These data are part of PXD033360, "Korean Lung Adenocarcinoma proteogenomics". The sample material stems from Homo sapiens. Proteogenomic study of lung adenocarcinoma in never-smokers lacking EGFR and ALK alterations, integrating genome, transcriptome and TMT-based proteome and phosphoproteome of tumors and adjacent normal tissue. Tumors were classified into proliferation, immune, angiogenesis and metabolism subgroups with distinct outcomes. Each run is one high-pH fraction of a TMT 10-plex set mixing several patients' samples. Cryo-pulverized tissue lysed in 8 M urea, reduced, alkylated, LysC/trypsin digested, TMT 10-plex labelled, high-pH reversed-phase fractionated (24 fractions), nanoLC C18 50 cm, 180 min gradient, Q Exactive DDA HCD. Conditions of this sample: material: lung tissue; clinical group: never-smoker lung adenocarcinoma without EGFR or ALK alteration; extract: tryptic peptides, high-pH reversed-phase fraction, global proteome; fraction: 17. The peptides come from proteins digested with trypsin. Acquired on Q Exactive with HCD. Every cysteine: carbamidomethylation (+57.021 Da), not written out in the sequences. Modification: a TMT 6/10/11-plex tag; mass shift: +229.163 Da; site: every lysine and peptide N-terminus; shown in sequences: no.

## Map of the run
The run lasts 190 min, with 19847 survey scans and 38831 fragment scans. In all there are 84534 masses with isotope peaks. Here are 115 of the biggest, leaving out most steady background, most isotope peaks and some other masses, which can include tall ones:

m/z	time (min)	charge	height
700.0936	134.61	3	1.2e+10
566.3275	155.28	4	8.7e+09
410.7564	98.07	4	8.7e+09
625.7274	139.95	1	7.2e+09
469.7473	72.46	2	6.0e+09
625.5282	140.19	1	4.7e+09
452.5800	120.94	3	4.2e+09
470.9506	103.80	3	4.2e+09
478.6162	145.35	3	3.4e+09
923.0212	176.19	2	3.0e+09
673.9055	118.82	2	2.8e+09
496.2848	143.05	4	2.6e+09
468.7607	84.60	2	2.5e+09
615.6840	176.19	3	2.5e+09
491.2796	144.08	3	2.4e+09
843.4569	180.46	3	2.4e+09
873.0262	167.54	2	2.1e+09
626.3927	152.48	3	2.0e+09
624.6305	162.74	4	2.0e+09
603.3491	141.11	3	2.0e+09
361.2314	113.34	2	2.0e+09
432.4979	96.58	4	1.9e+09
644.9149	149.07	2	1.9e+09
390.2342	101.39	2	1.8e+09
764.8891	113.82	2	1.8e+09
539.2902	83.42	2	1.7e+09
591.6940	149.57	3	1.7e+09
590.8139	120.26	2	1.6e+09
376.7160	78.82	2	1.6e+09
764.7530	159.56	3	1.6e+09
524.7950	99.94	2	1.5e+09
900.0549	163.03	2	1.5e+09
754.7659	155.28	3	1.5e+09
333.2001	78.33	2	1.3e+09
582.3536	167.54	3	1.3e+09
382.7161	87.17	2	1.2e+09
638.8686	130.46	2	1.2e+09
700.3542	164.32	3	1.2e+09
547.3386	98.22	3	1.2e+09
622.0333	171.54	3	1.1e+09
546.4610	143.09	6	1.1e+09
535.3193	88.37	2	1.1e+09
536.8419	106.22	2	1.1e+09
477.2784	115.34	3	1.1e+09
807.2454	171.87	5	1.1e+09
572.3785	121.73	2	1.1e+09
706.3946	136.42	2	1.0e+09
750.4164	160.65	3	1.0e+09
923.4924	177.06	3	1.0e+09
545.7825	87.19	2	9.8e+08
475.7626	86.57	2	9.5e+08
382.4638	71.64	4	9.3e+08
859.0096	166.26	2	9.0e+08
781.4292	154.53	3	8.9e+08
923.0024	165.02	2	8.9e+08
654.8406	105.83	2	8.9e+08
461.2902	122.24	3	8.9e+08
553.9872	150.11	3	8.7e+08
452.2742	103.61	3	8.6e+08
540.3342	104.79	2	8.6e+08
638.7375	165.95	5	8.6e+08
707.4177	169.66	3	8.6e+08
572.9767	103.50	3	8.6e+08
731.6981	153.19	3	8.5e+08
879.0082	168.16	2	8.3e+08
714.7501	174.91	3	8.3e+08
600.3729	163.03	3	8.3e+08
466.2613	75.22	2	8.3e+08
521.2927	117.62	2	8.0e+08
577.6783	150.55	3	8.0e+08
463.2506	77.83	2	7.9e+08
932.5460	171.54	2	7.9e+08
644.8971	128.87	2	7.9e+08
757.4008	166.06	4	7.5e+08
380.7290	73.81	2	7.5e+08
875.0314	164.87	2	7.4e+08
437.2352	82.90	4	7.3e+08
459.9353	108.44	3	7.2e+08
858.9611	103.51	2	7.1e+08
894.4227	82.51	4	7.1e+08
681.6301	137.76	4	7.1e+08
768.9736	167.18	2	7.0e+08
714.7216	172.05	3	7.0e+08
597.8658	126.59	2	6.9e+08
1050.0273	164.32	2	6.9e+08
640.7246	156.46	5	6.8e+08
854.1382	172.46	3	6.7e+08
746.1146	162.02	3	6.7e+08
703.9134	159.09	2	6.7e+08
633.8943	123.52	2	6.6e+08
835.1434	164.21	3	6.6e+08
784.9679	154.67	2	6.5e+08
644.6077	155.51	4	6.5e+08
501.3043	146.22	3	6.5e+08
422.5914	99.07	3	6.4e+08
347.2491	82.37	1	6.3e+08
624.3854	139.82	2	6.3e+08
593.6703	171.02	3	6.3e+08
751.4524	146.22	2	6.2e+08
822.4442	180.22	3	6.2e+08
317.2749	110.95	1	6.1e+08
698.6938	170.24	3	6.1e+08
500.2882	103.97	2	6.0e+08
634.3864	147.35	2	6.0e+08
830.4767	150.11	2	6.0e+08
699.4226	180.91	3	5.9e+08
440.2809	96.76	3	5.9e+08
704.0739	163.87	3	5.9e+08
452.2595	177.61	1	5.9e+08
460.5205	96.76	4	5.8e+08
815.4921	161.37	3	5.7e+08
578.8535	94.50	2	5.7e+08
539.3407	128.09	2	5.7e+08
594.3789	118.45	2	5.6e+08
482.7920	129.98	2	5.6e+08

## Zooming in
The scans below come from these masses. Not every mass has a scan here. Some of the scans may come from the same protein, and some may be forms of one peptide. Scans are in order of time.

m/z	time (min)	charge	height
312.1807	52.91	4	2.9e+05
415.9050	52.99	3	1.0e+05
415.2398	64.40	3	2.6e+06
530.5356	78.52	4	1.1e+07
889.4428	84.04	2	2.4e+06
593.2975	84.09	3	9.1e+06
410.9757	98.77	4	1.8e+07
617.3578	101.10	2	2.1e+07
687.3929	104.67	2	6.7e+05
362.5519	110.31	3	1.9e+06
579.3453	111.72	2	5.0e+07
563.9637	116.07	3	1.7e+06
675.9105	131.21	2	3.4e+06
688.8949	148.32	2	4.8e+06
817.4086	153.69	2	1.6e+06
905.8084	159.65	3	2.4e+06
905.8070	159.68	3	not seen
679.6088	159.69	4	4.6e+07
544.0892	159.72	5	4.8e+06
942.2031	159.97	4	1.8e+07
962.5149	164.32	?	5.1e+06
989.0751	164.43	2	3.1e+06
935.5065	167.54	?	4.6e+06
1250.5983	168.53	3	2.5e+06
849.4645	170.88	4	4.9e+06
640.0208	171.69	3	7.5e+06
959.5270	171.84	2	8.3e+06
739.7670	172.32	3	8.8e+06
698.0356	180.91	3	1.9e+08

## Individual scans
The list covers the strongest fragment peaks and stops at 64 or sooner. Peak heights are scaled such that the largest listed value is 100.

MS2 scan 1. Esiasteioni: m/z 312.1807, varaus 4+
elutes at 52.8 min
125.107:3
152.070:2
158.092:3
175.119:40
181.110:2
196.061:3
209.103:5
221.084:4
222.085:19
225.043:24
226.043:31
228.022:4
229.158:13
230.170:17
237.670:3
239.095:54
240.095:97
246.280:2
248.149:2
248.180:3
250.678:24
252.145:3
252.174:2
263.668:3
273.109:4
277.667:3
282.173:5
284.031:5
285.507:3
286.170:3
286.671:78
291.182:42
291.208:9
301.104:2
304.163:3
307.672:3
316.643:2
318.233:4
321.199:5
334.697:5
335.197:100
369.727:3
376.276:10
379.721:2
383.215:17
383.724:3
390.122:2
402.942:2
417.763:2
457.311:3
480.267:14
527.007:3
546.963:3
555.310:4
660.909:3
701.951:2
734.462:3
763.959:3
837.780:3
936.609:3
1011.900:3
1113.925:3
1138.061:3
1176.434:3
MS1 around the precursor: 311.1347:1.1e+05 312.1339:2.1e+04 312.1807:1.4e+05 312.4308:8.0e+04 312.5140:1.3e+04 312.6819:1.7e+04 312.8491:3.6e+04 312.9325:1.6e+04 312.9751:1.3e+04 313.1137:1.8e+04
What each peak is: y1+ 175.12; y3+ 383.22; y4+ 480.27; b2+ 457.31; b2++ 229.16; b3++ 286.67; b4++ 335.20; b5++ 383.72; y1-NH3+ 158.09; b3-NH3+ 555.31; b3-H2O++ 277.67; tag ion 230.17
Candidate: ARDPPPAHR
P(correct): 98%
Competing matches: none

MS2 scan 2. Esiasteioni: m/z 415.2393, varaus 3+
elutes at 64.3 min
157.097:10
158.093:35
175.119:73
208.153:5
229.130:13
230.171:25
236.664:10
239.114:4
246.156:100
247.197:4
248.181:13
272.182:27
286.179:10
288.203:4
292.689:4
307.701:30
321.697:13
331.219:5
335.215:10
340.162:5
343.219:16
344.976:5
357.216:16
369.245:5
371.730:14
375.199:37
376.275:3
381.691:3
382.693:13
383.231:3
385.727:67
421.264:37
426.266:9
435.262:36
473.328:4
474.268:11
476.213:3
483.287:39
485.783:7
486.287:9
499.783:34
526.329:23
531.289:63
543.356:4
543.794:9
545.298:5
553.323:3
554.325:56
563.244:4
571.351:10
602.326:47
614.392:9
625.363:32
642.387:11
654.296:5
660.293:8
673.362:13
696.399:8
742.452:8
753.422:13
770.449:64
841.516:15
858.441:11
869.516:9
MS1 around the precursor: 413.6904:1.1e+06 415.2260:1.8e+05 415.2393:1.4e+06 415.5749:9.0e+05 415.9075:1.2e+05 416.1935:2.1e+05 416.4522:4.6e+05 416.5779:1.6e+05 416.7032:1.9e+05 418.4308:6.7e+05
What each peak is: y1+ 175.12; y2+ 246.16; y3+ 375.20; y4+ 474.27; y5+ 531.29; y6+ 602.33; y7+ 673.36; y10+ 858.44; b4+ 571.35; b4++ 286.18; b5+ 642.39; b5++ 321.70; b6++ 357.22; b7+ 770.45; b7++ 385.73; b8+ 869.52; b8++ 435.26; b9++ 499.78; y1-NH3+ 158.09; y2-NH3+ 229.13; b2-NH3+ 426.27; b3-NH3+ 483.29; b4-NH3+ 554.33; b5-NH3+ 625.36; b6-NH3+ 696.40; b7-NH3+ 753.42; a4+ 543.36; a5+ 614.39; a7+ 742.45; a8+ 841.52; int GV 157.10; tag ion 230.17
Candidate: RGGAAAGVEAR
P(correct): 99%
Competing matches: none

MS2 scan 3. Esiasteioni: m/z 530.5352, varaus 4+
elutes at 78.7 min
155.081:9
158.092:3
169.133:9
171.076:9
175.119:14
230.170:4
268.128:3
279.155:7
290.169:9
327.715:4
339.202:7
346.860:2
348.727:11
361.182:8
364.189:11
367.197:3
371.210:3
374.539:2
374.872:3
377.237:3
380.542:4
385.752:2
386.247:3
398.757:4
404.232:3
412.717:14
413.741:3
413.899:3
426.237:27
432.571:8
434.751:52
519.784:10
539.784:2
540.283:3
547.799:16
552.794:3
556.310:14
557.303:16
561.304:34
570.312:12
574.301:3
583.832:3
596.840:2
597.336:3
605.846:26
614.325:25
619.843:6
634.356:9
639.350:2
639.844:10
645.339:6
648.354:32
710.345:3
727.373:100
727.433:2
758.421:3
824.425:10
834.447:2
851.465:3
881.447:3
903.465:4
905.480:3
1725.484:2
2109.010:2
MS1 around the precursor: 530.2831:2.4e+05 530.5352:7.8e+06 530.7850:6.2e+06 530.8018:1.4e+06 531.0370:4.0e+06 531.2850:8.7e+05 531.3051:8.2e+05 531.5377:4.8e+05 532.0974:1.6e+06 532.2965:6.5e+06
What each peak is: y1+ 175.12; y3+ 361.18; y5+ 557.30; y5++ 279.16; y6+ 614.33; y7+ 727.37; y7++ 364.19; y8+ 824.43; y8++ 412.72; y9+ 881.45; b4++ 348.73; b5++ 377.24; b6++ 434.75; b6+++ 290.17; b8++ 519.78; b8+++ 346.86; b9++ 570.31; b9+++ 380.54; b10++ 619.84; b11++ 648.35; b11+++ 432.57; y1-NH3+ 158.09; y5-NH3+ 540.28; y7-NH3+ 710.35; b6-NH3+ 851.47; b6-NH3++ 426.24; b9-H2O++ 561.30; b11-H2O++ 639.35; b11-NH3++ 639.84; int GP 155.08; int P(+15.99)G 171.08; int GPP(+15.99) 268.13; int VGPP(+15.99) 367.20; tag ion 230.17
Candidate: RGPRGDP(+15.99)GTVGPP(+15.99)GPVGER
P(correct): 75%
Competing matches: none

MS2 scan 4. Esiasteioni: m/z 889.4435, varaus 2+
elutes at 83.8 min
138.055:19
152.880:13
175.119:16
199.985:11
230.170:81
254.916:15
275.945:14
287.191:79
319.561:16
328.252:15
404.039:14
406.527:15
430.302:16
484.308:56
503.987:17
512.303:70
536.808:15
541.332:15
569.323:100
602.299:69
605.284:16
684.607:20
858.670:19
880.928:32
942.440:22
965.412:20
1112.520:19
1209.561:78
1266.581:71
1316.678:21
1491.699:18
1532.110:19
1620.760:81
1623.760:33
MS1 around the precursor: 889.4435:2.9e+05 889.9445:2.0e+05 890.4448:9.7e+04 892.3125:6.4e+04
What each peak is: y1+ 175.12; y6+ 602.30; y10+ 942.44; y12+ 1112.52; y13+ 1209.56; y13++ 605.28; y14+ 1266.58; y16+ 1491.70; b1+ 287.19; b3+ 512.30; b4+ 569.32; a3+ 484.31; a4+ 541.33; parent-NH3++ 880.93; tag ion 230.17
Candidate: GPQGPP(+15.99)GPGGEAGNQGR
P(correct): 35%
Competing matches: none

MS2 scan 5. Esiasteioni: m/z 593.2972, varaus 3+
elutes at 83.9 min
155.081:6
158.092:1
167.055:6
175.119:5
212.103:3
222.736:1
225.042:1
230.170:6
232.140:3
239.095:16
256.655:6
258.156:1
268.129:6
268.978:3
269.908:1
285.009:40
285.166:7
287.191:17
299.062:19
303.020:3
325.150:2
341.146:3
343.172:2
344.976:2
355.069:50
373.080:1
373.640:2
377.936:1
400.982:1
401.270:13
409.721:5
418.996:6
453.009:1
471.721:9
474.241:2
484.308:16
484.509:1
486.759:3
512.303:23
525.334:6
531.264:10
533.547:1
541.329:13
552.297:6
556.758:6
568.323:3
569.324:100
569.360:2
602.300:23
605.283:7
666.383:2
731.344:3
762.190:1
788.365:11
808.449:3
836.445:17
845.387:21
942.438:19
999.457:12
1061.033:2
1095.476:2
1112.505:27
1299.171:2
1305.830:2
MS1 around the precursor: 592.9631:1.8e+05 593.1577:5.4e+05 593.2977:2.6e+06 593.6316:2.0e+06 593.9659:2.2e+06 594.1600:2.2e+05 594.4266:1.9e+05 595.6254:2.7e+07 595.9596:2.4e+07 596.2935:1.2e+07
What each peak is: y1+ 175.12; y2+ 232.14; y4+ 474.24; y5+ 531.26; y6+ 602.30; y7+ 731.34; y8+ 788.37; y9+ 845.39; y10+ 942.44; y10++ 471.72; y11+ 999.46; y12+ 1112.51; y12++ 556.76; y13++ 605.28; b1+ 287.19; b3+ 512.30; b4+ 569.32; b5+ 666.38; b7+ 836.45; y1-NH3+ 158.09; y3-NH3+ 343.17; y12-NH3+ 1095.48; b4-NH3+ 552.30; a3+ 484.31; a4+ 541.33; a7+ 808.45; int GP 155.08; int GPG 212.10; int GPP(+15.99) 268.13; int GPP(+15.99)G 325.15; int PGGE 341.15; tag ion 230.17
Candidate: GPQGPP(+15.99)GPGGEAGNQGR
P(correct): 90%
Competing matches: none

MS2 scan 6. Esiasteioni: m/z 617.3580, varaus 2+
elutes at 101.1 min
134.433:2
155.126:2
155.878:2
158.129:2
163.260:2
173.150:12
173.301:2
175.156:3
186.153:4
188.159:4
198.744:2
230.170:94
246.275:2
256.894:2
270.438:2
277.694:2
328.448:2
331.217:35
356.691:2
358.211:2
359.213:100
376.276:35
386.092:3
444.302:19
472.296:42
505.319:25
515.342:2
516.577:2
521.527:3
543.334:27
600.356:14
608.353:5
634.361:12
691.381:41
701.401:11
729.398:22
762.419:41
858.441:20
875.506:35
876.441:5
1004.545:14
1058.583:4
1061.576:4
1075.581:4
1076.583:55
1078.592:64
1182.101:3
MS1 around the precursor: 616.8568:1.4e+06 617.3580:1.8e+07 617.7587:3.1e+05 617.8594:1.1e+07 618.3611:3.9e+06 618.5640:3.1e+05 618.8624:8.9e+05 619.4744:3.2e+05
What each peak is: y1+ 376.28; y2+ 505.32; y3+ 634.36; y4+ 691.38; y5+ 762.42; y6+ 875.51; b1+ 359.21; b2+ 472.30; b3+ 543.33; b4+ 600.36; b5+ 729.40; b6+ 858.44; a1+ 331.22; a2+ 444.30; a3+ 515.34; a5+ 701.40; parent-H2O++ 608.35; tag ion 230.17
Candidate: EIAGEEK
P(correct): 99%
Competing matches: none

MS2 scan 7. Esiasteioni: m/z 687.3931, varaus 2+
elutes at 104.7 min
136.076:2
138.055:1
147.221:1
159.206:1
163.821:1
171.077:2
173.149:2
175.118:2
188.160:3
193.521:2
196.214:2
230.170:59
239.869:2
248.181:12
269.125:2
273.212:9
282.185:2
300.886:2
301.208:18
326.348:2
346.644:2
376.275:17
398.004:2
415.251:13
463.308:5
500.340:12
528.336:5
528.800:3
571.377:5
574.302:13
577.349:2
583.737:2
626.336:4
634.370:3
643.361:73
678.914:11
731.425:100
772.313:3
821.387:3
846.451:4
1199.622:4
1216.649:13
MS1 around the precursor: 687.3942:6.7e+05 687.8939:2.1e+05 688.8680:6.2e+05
What each peak is: y1+ 376.28; y2+ 463.31; y3+ 577.35; y4+ 634.37; y5+ 731.43; y6+ 846.45; b1+ 301.21; b2+ 415.25; b3+ 528.34; b4+ 643.36; b4-NH3+ 626.34; a1+ 273.21; a3+ 500.34; int PGN 269.13; tag ion 230.17
Candidate: ANLDPGNSK
P(correct): 99%
Competing matches: none

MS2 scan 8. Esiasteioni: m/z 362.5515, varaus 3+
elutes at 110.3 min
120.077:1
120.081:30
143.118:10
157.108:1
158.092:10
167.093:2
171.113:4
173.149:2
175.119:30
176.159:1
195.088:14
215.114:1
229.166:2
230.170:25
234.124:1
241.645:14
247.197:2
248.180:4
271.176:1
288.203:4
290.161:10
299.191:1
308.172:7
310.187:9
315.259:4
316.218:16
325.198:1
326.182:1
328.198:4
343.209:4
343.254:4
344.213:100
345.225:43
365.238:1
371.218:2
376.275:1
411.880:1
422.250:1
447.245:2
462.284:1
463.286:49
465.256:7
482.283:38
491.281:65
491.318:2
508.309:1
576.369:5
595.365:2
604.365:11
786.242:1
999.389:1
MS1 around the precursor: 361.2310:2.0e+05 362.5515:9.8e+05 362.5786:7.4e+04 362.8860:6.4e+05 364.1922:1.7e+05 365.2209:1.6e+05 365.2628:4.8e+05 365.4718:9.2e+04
What each peak is: y1+ 175.12; y2+ 288.20; y3+ 345.23; y4+ 482.28; y4++ 241.65; y5+ 595.37; b1+ 344.21; b2+ 491.28; b3+ 604.37; b4++ 371.22; y1-H2O+ 157.11; y1-NH3+ 158.09; y2-NH3+ 271.18; y3-NH3+ 328.20; y4-NH3+ 465.26; a1+ 316.22; a2+ 463.29; a3+ 576.37; int GL-CO 143.12; int HG-CO 167.09; int GL 171.11; int HG 195.09; int IHG 308.17; imm F 120.08; tag ion 230.17
Candidate: NFIHGLR
P(correct): 99%
Competing matches: none

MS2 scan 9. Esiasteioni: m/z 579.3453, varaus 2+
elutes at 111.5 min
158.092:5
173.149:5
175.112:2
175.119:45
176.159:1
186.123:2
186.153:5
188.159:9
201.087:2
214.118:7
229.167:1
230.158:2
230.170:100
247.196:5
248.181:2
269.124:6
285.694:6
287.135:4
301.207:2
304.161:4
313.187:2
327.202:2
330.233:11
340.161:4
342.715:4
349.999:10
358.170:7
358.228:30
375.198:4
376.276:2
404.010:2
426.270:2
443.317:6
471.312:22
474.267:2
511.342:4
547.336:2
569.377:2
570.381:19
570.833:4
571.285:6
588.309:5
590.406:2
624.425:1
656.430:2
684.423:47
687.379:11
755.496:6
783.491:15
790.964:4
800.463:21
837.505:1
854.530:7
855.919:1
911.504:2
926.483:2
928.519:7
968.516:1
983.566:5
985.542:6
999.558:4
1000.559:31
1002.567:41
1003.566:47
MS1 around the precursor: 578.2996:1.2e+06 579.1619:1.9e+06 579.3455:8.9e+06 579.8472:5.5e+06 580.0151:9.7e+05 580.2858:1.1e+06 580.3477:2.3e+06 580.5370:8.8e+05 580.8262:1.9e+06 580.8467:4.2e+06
What each peak is: y1+ 175.12; y2+ 304.16; y3+ 375.20; y4+ 474.27; y5+ 588.31; y6+ 687.38; y7+ 800.46; b1+ 358.23; b2+ 471.31; b3+ 570.38; b4+ 684.42; b5+ 783.49; b6+ 854.53; b7+ 983.57; y1-NH3+ 158.09; y2-NH3+ 287.14; y3-NH3+ 358.17; y5-NH3+ 571.29; b6-NH3+ 837.51; a1+ 330.23; a2+ 443.32; a4+ 656.43; a5+ 755.50; parent-NH3++ 570.83; int VN-CO 186.12; int AE 201.09; int VN 214.12; int VNV 313.19; int LVN 327.20; int LVNV 426.27; tag ion 230.17
Candidate: QLVNVAER
P(correct): 99%
Competing matches: none

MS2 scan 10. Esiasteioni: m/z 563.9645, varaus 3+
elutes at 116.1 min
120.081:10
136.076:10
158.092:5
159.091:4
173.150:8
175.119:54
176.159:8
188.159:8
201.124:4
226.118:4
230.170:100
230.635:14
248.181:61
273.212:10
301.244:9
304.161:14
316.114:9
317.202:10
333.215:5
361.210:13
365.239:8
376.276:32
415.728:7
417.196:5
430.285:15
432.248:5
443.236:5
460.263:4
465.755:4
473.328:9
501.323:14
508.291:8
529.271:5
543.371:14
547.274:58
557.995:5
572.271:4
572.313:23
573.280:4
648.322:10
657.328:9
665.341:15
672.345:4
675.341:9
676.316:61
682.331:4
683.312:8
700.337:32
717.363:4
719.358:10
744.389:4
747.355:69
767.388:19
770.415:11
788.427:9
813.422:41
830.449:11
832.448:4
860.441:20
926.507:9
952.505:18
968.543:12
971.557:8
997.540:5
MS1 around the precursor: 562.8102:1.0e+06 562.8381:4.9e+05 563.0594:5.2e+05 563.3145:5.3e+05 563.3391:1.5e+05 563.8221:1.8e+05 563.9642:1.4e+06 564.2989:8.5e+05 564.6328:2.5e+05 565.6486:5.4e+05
What each peak is: y1+ 175.12; y2+ 304.16; y3+ 460.26; y3++ 230.64; y5+ 717.36; y6+ 830.45; y6++ 415.73; y9++ 572.31; y11++ 665.34; b1+ 361.21; b2+ 432.25; b3+ 547.27; b4+ 676.32; b5+ 747.36; b6+ 860.44; y1-NH3+ 158.09; y3-NH3+ 443.24; y5-NH3+ 700.34; y6-NH3+ 813.42; y7-NH3+ 926.51; y8-NH3+ 997.54; a1+ 333.22; a4+ 648.32; a5+ 719.36; a6+ 832.45; int ADE 316.11; tag ion 230.17
Candidate: MADEAILQERER
P(correct): 99%
Competing matches: none

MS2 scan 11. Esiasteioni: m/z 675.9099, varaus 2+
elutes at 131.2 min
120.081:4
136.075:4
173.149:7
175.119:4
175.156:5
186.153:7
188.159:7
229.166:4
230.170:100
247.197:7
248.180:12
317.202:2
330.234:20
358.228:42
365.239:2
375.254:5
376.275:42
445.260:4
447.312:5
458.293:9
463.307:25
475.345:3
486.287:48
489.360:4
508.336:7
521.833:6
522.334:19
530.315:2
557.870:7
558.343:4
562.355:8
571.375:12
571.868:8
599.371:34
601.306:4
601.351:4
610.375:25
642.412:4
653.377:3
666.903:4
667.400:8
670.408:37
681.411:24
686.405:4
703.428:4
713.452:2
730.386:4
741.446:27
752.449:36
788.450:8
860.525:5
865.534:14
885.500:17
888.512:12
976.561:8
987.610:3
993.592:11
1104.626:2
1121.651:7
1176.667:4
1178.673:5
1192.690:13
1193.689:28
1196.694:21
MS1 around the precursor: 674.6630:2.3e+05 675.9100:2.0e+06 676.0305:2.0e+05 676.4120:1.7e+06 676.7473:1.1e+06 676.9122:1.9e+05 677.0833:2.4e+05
What each peak is: y1+ 376.28; y2+ 463.31; y3+ 610.38; y4+ 681.41; y5+ 752.45; y6+ 865.53; y7+ 993.59; b1+ 358.23; b2+ 486.29; b3+ 599.37; b4+ 670.41; b5+ 741.45; b6+ 888.51; y7-NH3+ 976.56; b4-NH3+ 653.38; a1+ 330.23; a2+ 458.29; a3+ 571.38; a4+ 642.41; a5+ 713.45; parent-H2O++ 666.90; parent-NH3++ 667.40; imm F 120.08; tag ion 230.17
Candidate: QQLAAFSK
P(correct): 99%
Competing matches: none

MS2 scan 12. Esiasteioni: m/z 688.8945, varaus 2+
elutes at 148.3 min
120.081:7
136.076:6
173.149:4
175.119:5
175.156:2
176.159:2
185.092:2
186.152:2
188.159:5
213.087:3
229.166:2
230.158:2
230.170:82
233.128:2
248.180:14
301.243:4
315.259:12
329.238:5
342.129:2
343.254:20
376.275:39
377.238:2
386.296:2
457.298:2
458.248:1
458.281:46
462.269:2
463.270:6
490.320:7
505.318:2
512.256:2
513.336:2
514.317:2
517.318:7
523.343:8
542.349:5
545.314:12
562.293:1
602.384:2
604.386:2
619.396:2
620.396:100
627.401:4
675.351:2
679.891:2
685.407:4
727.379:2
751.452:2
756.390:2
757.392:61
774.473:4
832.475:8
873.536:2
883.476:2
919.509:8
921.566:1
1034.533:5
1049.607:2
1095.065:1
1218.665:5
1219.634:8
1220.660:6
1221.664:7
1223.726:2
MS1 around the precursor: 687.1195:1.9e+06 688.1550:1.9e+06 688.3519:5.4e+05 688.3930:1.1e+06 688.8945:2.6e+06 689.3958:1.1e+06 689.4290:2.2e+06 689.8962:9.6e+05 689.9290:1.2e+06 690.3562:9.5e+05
What each peak is: y1+ 376.28; y2+ 523.34; y3+ 620.40; y5+ 832.48; y6+ 919.51; y7+ 1034.53; b1+ 343.25; b2+ 458.28; b3+ 545.31; b5+ 757.39; y3-H2O+ 602.38; a1+ 315.26; a3+ 517.32; parent-H2O++ 679.89; int SP 185.09; int PD 213.09; imm F 120.08; tag ion 230.17
Candidate: LDSPDPFK
P(correct): 99%
Competing matches: none

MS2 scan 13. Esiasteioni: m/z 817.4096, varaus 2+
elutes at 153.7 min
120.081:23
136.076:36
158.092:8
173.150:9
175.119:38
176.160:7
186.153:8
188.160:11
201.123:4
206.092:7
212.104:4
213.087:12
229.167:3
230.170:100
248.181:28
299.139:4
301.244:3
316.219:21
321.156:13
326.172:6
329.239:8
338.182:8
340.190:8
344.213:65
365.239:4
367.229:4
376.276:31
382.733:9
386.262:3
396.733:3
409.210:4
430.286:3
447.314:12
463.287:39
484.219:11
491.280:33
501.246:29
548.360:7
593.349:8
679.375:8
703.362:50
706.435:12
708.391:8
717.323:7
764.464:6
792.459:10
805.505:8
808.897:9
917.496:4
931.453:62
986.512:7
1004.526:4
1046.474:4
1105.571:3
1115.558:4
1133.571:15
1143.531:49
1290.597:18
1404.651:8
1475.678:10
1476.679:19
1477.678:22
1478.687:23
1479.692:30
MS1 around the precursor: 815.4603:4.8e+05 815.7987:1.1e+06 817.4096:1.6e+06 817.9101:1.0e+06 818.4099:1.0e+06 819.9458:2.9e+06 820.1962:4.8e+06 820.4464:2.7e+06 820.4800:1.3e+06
What each peak is: y1+ 175.12; y2+ 338.18; y3+ 501.25; y5+ 717.32; y7+ 931.45; y8+ 1046.47; y9+ 1143.53; y10+ 1290.60; b1+ 344.21; b2+ 491.28; b4+ 703.36; b6+ 917.50; b7+ 1004.53; b8+ 1133.57; y1-NH3+ 158.09; y2-NH3+ 321.16; y3-NH3+ 484.22; b7-H2O+ 986.51; b8-H2O+ 1115.56; a1+ 316.22; a2+ 463.29; a8+ 1105.57; parent-NH3++ 808.90; int PD 213.09; int PDL 326.17; imm F 120.08; imm Y 136.08; tag ion 230.17
Candidate: NFPDLTSEYYR
P(correct): 99%
Competing matches: none

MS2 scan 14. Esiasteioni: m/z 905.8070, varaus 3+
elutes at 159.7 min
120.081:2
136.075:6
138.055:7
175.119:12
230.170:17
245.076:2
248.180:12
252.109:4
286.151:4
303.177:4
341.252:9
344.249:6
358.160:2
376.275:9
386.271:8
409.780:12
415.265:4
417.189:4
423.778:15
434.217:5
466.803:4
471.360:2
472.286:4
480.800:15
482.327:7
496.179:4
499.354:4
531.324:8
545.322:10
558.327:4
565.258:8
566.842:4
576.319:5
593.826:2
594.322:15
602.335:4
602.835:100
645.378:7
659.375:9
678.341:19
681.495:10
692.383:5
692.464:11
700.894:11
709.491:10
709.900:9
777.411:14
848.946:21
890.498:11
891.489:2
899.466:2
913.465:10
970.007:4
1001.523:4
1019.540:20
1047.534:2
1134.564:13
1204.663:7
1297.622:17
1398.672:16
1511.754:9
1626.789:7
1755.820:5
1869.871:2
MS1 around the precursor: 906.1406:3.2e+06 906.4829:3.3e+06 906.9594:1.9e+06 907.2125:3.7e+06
What each peak is: y1+ 175.12; y2+ 303.18; y3+ 434.22; y4+ 565.26; y5+ 678.34; y6+ 777.41; y7+ 890.50; y8+ 1019.54; y9+ 1134.56; y10+ 1297.62; y11+ 1398.67; y12+ 1511.75; y13+ 1626.79; y14+ 1755.82; y15+ 1869.87; b1+ 386.27; b2+ 499.35; b4+ 709.49; b5++ 423.78; b6++ 480.80; b7++ 545.32; b8+ 1204.66; b8++ 602.84; b9++ 659.38; b10++ 709.90; b12++ 848.95; b13++ 913.47; b14++ 970.01; y2-NH3+ 286.15; y3-NH3+ 417.19; y8-H2O+ 1001.52; b2-NH3+ 482.33; b4-NH3+ 692.46; b5-NH3++ 415.27; b6-NH3++ 472.29; b8-H2O++ 593.83; b8-NH3++ 594.32; b10-H2O++ 700.89; a2+ 471.36; a4+ 681.50; int ED 245.08; int HN 252.11; int EDI 358.16; int HNED 496.18; imm Y 136.08; tag ion 230.17
Candidate: RIPIHNEDITYDELVLMMQR
P(correct): 99%
Competing matches: none

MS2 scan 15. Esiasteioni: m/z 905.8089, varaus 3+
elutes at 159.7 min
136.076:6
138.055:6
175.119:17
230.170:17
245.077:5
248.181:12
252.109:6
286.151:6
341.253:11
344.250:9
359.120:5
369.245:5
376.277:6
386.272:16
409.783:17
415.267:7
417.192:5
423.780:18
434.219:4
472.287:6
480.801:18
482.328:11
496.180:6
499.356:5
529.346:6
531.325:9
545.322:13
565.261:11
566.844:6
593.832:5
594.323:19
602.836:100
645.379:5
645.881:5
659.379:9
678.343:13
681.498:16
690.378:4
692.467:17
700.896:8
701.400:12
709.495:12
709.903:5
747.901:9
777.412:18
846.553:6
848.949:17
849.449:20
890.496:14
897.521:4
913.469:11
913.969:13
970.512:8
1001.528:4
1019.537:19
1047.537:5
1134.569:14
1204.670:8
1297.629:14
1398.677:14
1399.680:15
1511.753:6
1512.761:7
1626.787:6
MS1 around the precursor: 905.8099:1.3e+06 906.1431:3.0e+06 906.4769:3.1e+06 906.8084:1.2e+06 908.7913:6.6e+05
The same precursor as scan 14 and at about the same time. Shared peaks include that scan's y6+, y7+, y8+, y9+, y10+, y11+, y12+ and y13+.
What each peak is: y1+ 175.12; y3+ 434.22; y4+ 565.26; y5+ 678.34; y6+ 777.41; y7+ 890.50; y8+ 1019.54; y9+ 1134.57; y10+ 1297.63; y11+ 1398.68; y12+ 1511.75; y13+ 1626.79; b1+ 386.27; b2+ 499.36; b4+ 709.50; b5+ 846.55; b5++ 423.78; b6++ 480.80; b7++ 545.32; b8+ 1204.67; b8++ 602.84; b9++ 659.38; b10++ 709.90; b12++ 848.95; b13++ 913.47; y2-NH3+ 286.15; y3-NH3+ 417.19; y8-H2O+ 1001.53; b2-NH3+ 482.33; b4-NH3+ 692.47; b5-NH3++ 415.27; b6-NH3++ 472.29; b8-H2O++ 593.83; b8-NH3++ 594.32; b10-H2O++ 700.90; a4+ 681.50; int ED 245.08; int HN 252.11; int NED 359.12; int HNED 496.18; imm Y 136.08; tag ion 230.17; b10-H2O++ 13C 701.40; b12++ 13C 849.45; b13++ 13C 913.97; y11+ 13C 1399.68; y12+ 13C 1512.76
Candidate: RIPIHNEDITYDELVLMMQR
P(correct): 99%
Competing matches: none

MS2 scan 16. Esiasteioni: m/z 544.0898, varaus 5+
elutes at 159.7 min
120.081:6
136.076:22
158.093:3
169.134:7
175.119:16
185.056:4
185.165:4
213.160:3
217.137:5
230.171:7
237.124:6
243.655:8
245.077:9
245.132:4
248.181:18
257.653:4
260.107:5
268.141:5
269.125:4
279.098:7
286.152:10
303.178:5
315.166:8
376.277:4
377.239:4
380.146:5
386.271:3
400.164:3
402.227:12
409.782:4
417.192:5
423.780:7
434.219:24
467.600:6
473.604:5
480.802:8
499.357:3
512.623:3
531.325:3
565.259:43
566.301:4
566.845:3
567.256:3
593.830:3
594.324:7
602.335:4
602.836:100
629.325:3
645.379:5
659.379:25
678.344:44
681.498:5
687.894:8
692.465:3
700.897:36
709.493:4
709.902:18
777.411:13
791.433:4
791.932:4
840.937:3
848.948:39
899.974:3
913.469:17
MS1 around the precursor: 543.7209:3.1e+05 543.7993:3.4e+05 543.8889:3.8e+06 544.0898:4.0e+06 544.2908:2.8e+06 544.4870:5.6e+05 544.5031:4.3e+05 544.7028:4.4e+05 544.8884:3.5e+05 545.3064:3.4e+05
What each peak is: y1+ 175.12; y2+ 303.18; y3+ 434.22; y4+ 565.26; y5+ 678.34; y6+ 777.41; b1+ 386.27; b2+ 499.36; b4+ 709.49; b5++ 423.78; b6++ 480.80; b8++ 602.84; b8+++ 402.23; b9++ 659.38; b10++ 709.90; b10+++ 473.60; b11++ 791.43; b12++ 848.95; b12+++ 566.30; b13++ 913.47; y1-NH3+ 158.09; y2-NH3+ 286.15; y3-NH3+ 417.19; b4-NH3+ 692.47; b8-H2O++ 593.83; b8-NH3++ 594.32; b10-H2O++ 700.90; a4+ 681.50; int LV-CO 185.17; int LV 213.16; int LM-CO 217.14; int ED 245.08; int LM 245.13; int MQ 260.11; int YD 279.10; int TYD 380.15; imm Y 136.08; tag ion 230.17; b11++ 13C 791.93
Candidate: RIPIHNEDITYDELVLMMQR as its M+1 isotope
P(correct): 99%
Competing matches: none

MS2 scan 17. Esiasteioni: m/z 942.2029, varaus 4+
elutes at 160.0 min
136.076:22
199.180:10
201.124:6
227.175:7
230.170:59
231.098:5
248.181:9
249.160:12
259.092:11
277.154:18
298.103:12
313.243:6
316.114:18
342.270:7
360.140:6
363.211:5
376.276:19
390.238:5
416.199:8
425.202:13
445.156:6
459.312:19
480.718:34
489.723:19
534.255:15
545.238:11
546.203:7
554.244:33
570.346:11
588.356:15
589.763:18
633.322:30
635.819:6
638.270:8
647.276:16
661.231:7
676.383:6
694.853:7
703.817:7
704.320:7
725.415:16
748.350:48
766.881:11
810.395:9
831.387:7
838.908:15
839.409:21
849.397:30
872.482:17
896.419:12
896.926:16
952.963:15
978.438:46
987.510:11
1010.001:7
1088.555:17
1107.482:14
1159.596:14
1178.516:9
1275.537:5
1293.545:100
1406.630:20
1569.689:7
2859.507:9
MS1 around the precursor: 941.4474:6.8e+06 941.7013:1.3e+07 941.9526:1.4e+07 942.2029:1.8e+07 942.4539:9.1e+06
What each peak is: y1+ 376.28; b3+ 534.26; b4+ 633.32; b5+ 748.35; b6+ 849.40; b7+ 978.44; b8+ 1107.48; b9+ 1178.52; b10+ 1293.55; b11+ 1406.63; b12+ 1569.69; y2-CH4SO+ 459.31; y3-CH4SO+ 588.36; y4-CH4SO+ 725.42; y5-CH4SO+ 872.48; y6-CH4SO+ 987.51; y7-CH4SO+ 1088.56; y8-CH4SO+ 1159.60; b6-H2O+ 831.39; b10-H2O+ 1275.54; int EAD-H2O 298.10; int EAD 316.11; int TEE 360.14; int IYL 390.24; int EEAD 445.16; imm Y 136.08; tag ion 230.17
Candidate: SGCVDTEEADIYLLIDGSGSTQATDFHEM(+15.99)K as its M+2 isotope
P(correct): 90%
Competing matches: none

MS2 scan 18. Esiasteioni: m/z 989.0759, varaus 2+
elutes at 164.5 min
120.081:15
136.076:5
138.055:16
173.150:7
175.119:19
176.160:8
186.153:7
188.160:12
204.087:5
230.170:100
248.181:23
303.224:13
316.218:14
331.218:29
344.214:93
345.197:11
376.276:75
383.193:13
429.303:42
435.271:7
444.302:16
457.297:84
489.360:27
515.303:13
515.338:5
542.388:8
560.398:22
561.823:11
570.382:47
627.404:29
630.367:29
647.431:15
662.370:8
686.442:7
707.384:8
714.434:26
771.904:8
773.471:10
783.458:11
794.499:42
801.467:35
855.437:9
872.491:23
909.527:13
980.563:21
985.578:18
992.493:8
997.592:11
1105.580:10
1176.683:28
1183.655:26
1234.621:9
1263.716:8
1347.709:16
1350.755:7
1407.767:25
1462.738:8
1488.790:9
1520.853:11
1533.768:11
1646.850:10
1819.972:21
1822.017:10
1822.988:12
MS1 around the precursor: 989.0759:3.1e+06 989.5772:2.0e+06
What each peak is: y1+ 376.28; y2+ 489.36; y3+ 560.40; y4+ 647.43; y5+ 794.50; y6+ 909.53; y7+ 980.56; y9+ 1176.68; y10+ 1263.72; y11+ 1350.76; y12+ 1407.77; y13+ 1520.85; b1+ 344.21; b2+ 457.30; b3+ 570.38; b4+ 627.40; b5+ 714.43; b6+ 801.47; b8+ 997.59; b10+ 1183.66; b13+ 1488.79; b6-H2O+ 783.46; a1+ 316.22; a2+ 429.30; a3+ 542.39; a5+ 686.44; a6+ 773.47; int PVAD 383.19; imm F 120.08; tag ion 230.17
Candidate: NIIGSSPVADFSAIK
P(correct): 99%
Competing matches: none

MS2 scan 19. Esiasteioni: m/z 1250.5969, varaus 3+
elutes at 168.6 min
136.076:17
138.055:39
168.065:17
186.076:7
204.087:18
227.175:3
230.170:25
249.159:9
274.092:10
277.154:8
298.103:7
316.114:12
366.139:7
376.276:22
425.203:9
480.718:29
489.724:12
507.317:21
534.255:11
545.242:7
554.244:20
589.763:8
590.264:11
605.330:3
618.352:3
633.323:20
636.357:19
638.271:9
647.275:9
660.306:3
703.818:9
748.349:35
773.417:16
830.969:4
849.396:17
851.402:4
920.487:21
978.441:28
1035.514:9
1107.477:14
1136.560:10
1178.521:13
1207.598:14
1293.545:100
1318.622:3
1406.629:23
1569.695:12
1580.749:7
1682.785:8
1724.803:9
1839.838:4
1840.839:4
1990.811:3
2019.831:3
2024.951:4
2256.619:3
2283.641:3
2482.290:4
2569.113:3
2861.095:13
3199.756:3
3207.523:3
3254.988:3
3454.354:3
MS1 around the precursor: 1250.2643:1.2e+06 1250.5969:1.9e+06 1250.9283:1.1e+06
What each peak is: y1+ 376.28; y2+ 507.32; y3+ 636.36; y4+ 773.42; y5+ 920.49; y6+ 1035.51; y7+ 1136.56; y8+ 1207.60; y12+ 1580.75; y14+ 1724.80; y15+ 1839.84; b3+ 534.26; b4+ 633.32; b5+ 748.35; b6+ 849.40; b7+ 978.44; b8+ 1107.48; b9+ 1178.52; b10+ 1293.55; b11+ 1406.63; b12+ 1569.70; b13+ 1682.79; y3-H2O+ 618.35; y9-NH3+ 1318.62; a4+ 605.33; int LL 227.18; int IY-CO 249.16; int IY 277.15; int EAD-H2O 298.10; int EAD 316.11; imm Y 136.08; tag ion 230.17; y15+ 13C 1840.84
Candidate: SGCVDTEEADIYLLIDGSGSTQATDFHEMK as its M+2 isotope
P(correct): 99%
Competing matches: none

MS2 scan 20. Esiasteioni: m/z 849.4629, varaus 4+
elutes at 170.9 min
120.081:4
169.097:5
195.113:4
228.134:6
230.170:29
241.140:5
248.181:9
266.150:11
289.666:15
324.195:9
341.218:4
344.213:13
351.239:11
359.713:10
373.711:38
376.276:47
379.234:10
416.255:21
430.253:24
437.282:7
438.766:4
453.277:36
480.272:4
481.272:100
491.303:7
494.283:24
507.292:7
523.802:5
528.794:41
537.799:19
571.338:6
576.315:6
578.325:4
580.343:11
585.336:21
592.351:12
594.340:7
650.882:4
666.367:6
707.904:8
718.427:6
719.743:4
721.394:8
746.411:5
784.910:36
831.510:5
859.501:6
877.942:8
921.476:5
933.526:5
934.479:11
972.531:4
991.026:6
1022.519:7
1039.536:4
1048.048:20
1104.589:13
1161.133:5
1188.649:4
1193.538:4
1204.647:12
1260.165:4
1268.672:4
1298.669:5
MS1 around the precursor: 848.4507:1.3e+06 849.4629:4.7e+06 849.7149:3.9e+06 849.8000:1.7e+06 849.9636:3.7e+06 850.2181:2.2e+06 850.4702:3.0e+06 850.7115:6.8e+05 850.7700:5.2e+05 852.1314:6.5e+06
What each peak is: y1+ 376.28; y2+ 491.30; y3+ 592.35; y4+ 721.39; y6+ 921.48; y7+ 1022.52; y9+ 1298.67; y11++ 784.91; y13++ 877.94; y14++ 934.48; y15++ 991.03; y16++ 1048.05; y17++ 1104.59; y18++ 1161.13; y19++ 1204.65; y20++ 1268.67; b2+ 344.21; b3+ 481.27; b3++ 241.14; b4+ 578.33; b4++ 289.67; b6+ 746.41; b6++ 373.71; b7+ 859.50; b7++ 430.25; b8++ 494.28; b9++ 537.80; b10++ 594.34; b11++ 650.88; b12++ 707.90; y16-NH3++ 1039.54; y20-NH3++ 1260.17; b9-H2O++ 528.79; b10-H2O++ 585.34; a3+ 453.28; int PA 169.10; int PP 195.11; int IN 228.13; int PPA 266.15; int LIN 341.22; int PPAI 379.23; int PPAIQ 507.29; tag ion 230.17
Candidate: GGHPPAIQSLINLLADNRYLTAEETDK
P(correct): 99%
Competing matches: none

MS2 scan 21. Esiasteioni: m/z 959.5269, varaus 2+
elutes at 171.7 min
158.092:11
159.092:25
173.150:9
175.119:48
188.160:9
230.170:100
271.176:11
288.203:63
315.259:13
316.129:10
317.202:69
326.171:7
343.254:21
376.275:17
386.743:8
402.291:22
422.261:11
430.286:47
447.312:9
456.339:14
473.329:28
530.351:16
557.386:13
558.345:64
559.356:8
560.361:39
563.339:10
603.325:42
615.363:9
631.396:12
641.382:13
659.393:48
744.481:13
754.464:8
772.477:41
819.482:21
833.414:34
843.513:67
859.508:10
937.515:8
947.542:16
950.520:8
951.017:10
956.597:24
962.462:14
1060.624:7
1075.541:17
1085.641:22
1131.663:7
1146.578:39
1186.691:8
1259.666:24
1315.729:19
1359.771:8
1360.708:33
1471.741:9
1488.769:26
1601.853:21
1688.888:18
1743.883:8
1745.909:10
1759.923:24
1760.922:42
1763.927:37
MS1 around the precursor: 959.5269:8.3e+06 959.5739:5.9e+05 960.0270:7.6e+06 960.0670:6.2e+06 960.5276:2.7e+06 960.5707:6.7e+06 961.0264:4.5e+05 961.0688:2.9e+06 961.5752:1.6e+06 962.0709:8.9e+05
What each peak is: y1+ 175.12; y2+ 288.20; y4+ 603.33; y6+ 833.41; y7+ 962.46; y8+ 1075.54; y9+ 1146.58; y10+ 1259.67; y11+ 1360.71; y12+ 1488.77; y13+ 1601.85; b1+ 317.20; b2+ 430.29; b3+ 558.35; b4+ 659.39; b5+ 772.48; b6+ 843.51; b7+ 956.60; b8+ 1085.64; b9+ 1186.69; b10+ 1315.73; y1-NH3+ 158.09; y2-NH3+ 271.18; y12-NH3+ 1471.74; b4-H2O+ 641.38; b5-H2O+ 754.46; a2+ 402.29; a3+ 530.35; a4+ 631.40; a5+ 744.48; parent-H2O++ 950.52; parent-NH3++ 951.02; int EW 316.13; imm W 159.09; tag ion 230.17
Candidate: SLQTLALETEWELR
P(correct): 99%
Competing matches: none

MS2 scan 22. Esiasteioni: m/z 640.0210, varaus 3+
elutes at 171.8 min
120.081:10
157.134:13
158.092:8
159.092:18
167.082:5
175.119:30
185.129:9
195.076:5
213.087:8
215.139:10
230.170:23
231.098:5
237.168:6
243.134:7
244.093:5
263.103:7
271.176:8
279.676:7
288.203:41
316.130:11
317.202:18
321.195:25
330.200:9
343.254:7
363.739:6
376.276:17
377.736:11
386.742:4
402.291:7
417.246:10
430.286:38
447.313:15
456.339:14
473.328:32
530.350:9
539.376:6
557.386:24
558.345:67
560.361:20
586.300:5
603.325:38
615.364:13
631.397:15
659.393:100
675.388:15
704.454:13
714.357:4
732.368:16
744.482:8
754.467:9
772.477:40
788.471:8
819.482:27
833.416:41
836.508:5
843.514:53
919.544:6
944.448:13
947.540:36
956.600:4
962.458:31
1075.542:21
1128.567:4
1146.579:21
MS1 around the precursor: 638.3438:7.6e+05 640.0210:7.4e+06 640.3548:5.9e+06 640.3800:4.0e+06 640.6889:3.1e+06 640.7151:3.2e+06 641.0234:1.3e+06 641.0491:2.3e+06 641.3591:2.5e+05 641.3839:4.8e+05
The same neutral mass as scan 21, in a different charge state and at about the same time. Shared peaks include scan 21's b7+, y1+, y2+, y4+, y6+, y7+, y8+ and y9+.
What each peak is: y1+ 175.12; y2+ 288.20; y3+ 417.25; y4+ 603.33; y5+ 732.37; y6+ 833.42; y7+ 962.46; y8+ 1075.54; y9+ 1146.58; b1+ 317.20; b2+ 430.29; b3+ 558.35; b4+ 659.39; b5+ 772.48; b6+ 843.51; b7+ 956.60; y1-NH3+ 158.09; y2-NH3+ 271.18; y4-NH3+ 586.30; y5-H2O+ 714.36; y7-H2O+ 944.45; y9-H2O+ 1128.57; b5-H2O+ 754.47; a2+ 402.29; a3+ 530.35; a4+ 631.40; a5+ 744.48; int LA-CO 157.13; int LA 185.13; int ET-H2O 213.09; int TL 215.14; int ET 231.10; int LE 243.13; int EW 316.13; imm W 159.09; tag ion 230.17
Candidate: SLQTLALETEWELR
P(correct): 99%
Competing matches: none

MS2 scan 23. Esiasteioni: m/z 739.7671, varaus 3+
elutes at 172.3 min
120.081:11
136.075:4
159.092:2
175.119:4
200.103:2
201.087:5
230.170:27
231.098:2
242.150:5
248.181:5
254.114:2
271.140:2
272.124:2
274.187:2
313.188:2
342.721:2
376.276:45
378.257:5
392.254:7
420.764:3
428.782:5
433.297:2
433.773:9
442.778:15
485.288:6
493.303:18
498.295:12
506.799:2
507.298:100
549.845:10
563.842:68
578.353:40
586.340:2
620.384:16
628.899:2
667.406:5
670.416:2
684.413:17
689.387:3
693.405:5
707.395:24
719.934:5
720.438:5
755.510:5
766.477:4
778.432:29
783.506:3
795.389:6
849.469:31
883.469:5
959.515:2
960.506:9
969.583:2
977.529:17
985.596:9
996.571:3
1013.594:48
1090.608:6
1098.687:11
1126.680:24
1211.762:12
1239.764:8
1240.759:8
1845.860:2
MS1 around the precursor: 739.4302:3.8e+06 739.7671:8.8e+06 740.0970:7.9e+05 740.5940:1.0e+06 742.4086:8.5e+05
What each peak is: y1+ 376.28; y3+ 578.35; y4+ 707.40; y5+ 778.43; y6+ 849.47; y7+ 977.53; y8+ 1090.61; b5++ 342.72; b6+ 783.51; b6++ 392.25; b7++ 442.78; b8+ 1013.59; b8++ 507.30; b9+ 1126.68; b9++ 563.84; b10+ 1239.76; b10++ 620.38; b11++ 684.41; b12++ 719.93; y4-H2O+ 689.39; y7-H2O+ 959.52; y7-NH3+ 960.51; b5-NH3+ 667.41; b6-NH3+ 766.48; b7-H2O++ 433.77; b8-NH3+ 996.57; b8-H2O++ 498.30; a6+ 755.51; a8+ 985.60; a9+ 1098.69; a10+ 1211.76; int QA 200.10; int AE 201.09; int TE 231.10; int IQ 242.15; int AAE-H2O 254.11; int QAA 271.14; int AAE 272.12; int IQA 313.19; tag ion 230.17; b12++ 13C 720.44; b10+ 13C 1240.76
Candidate: RVAGAVTELIQAAEAMK as its M+1 isotope
P(correct): 99%
Competing matches: none

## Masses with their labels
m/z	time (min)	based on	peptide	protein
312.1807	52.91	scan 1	ARDPPPAHR	MTCH1
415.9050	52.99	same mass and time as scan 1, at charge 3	ARDPPPAHR	MTCH1
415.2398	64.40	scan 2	RGGAAAGVEAR	MTCH1
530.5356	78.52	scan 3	RGPRGDP(+15.99)GTVGPP(+15.99)GPVGER (uncertain)	COL5A2, if the peptide is right
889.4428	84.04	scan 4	GPQGPP(+15.99)GPGGEAGNQGR (only a guess)	COL6A6, if the peptide is right
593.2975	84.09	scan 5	GPQGPP(+15.99)GPGGEAGNQGR	COL6A6
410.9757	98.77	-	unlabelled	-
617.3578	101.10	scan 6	EIAGEEK	COL6A6
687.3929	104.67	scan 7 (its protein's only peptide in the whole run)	ANLDPGNSK	FAM83B (rests on one peptide)
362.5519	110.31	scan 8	NFIHGLR	CPZ
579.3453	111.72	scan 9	QLVNVAER	COL6A6
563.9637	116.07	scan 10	MADEAILQERER	NCOA5
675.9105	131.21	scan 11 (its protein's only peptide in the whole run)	QQLAAFSK	TLN2 (rests on one peptide)
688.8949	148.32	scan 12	LDSPDPFK	EPS15
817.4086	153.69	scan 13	NFPDLTSEYYR	CPZ
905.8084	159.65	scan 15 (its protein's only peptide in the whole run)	RIPIHNEDITYDELVLMMQR	TFG (rests on one peptide)
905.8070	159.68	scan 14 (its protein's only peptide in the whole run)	RIPIHNEDITYDELVLMMQR	TFG (rests on one peptide)
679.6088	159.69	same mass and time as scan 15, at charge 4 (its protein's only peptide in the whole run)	RIPIHNEDITYDELVLMMQR	TFG (rests on one peptide)
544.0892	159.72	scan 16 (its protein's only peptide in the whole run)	RIPIHNEDITYDELVLMMQR as its M+1 isotope	TFG (rests on one peptide)
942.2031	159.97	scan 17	SGCVDTEEADIYLLIDGSGSTQATDFHEM(+15.99)K as its M+2 isotope	COL6A6
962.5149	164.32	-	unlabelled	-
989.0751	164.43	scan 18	NIIGSSPVADFSAIK	EPS15
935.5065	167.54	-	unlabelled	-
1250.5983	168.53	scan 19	SGCVDTEEADIYLLIDGSGSTQATDFHEMK as its M+2 isotope	COL6A6
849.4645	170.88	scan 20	GGHPPAIQSLINLLADNRYLTAEETDK	NCOA5
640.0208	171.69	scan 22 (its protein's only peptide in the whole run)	SLQTLALETEWELR	EMC1 (rests on one peptide)
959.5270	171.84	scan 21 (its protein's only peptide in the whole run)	SLQTLALETEWELR	EMC1 (rests on one peptide)
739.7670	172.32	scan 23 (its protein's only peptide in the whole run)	RVAGAVTELIQAAEAMK as its M+1 isotope	TLN2 (rests on one peptide)
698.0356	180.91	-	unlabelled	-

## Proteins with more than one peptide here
- Scans 1 and 2: 2 peptides of Mitochondrial carrier homolog 1 (MTCH1, Q9NZJ7). These scans cover residues 29-48 of its 389 residues.
- Scans 5, 6, 9, 17 and 19: 4 peptides of Collagen alpha-6(VI) chain (COL6A6, A6NMZ7). These scans cover residues 427-456, 582-588, 1374-1381 and 1603-1619 of its 2263 residues. Scan 4 may belong here too.
- Scans 8 and 13: 2 peptides of Carboxypeptidase Z (CPZ, Q66K79). These scans cover residues 324-334 and 590-596 of its 652 residues.
- Scans 10 and 20: 2 peptides of Nuclear receptor coactivator 5 (NCOA5, Q9HCD5). These scans cover residues 316-327 and 336-362 of its 579 residues.
- Scans 11 and 23: 2 peptides of Talin-2 (TLN2, Q9Y4G6). These scans cover residues 2268-2292 of its 2542 residues.
- Scans 12 and 18: 2 peptides of Epidermal growth factor receptor substrate 15 (EPS15, P42566). These scans cover residues 319-333 and 794-801 of its 896 residues.